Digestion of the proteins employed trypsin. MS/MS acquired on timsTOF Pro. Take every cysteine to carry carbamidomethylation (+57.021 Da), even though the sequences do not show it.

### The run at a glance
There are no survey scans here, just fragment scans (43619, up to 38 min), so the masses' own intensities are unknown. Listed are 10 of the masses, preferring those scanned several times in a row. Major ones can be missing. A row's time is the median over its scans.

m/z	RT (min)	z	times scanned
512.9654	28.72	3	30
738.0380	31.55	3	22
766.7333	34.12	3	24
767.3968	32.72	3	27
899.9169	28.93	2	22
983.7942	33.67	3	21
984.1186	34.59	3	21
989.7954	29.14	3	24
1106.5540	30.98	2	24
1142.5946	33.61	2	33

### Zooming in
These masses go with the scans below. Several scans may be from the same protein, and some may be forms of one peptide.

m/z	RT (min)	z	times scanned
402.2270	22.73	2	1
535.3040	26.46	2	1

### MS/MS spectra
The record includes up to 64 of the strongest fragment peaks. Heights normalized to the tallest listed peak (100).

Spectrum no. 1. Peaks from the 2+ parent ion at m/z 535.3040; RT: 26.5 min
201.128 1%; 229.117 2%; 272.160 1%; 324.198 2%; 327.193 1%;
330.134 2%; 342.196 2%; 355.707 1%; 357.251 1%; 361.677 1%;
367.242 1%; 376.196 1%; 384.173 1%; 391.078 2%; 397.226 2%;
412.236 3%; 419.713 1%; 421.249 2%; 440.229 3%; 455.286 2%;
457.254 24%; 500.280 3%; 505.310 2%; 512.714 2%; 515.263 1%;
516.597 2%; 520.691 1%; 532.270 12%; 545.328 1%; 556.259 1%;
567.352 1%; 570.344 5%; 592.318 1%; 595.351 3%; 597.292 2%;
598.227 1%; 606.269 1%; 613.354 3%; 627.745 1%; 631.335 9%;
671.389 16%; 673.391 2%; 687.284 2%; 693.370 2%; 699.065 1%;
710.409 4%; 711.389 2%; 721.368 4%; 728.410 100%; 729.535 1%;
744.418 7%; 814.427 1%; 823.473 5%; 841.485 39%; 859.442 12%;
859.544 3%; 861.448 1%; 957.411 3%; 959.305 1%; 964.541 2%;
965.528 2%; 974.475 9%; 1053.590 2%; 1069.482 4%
Labelled peaks: no assignments
Potential peptides: unidentified

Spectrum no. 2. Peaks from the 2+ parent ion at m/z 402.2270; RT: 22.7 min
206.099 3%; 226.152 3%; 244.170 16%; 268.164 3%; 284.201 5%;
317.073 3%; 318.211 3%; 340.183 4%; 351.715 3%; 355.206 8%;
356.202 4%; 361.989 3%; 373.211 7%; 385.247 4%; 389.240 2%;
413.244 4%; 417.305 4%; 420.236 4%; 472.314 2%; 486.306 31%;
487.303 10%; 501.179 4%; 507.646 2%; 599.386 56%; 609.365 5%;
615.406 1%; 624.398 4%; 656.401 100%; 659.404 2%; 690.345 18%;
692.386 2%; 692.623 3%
Labelled peaks: no assignments
Potential peptides: unassigned

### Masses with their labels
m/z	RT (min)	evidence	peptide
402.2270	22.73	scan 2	unknown
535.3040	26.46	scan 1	unknown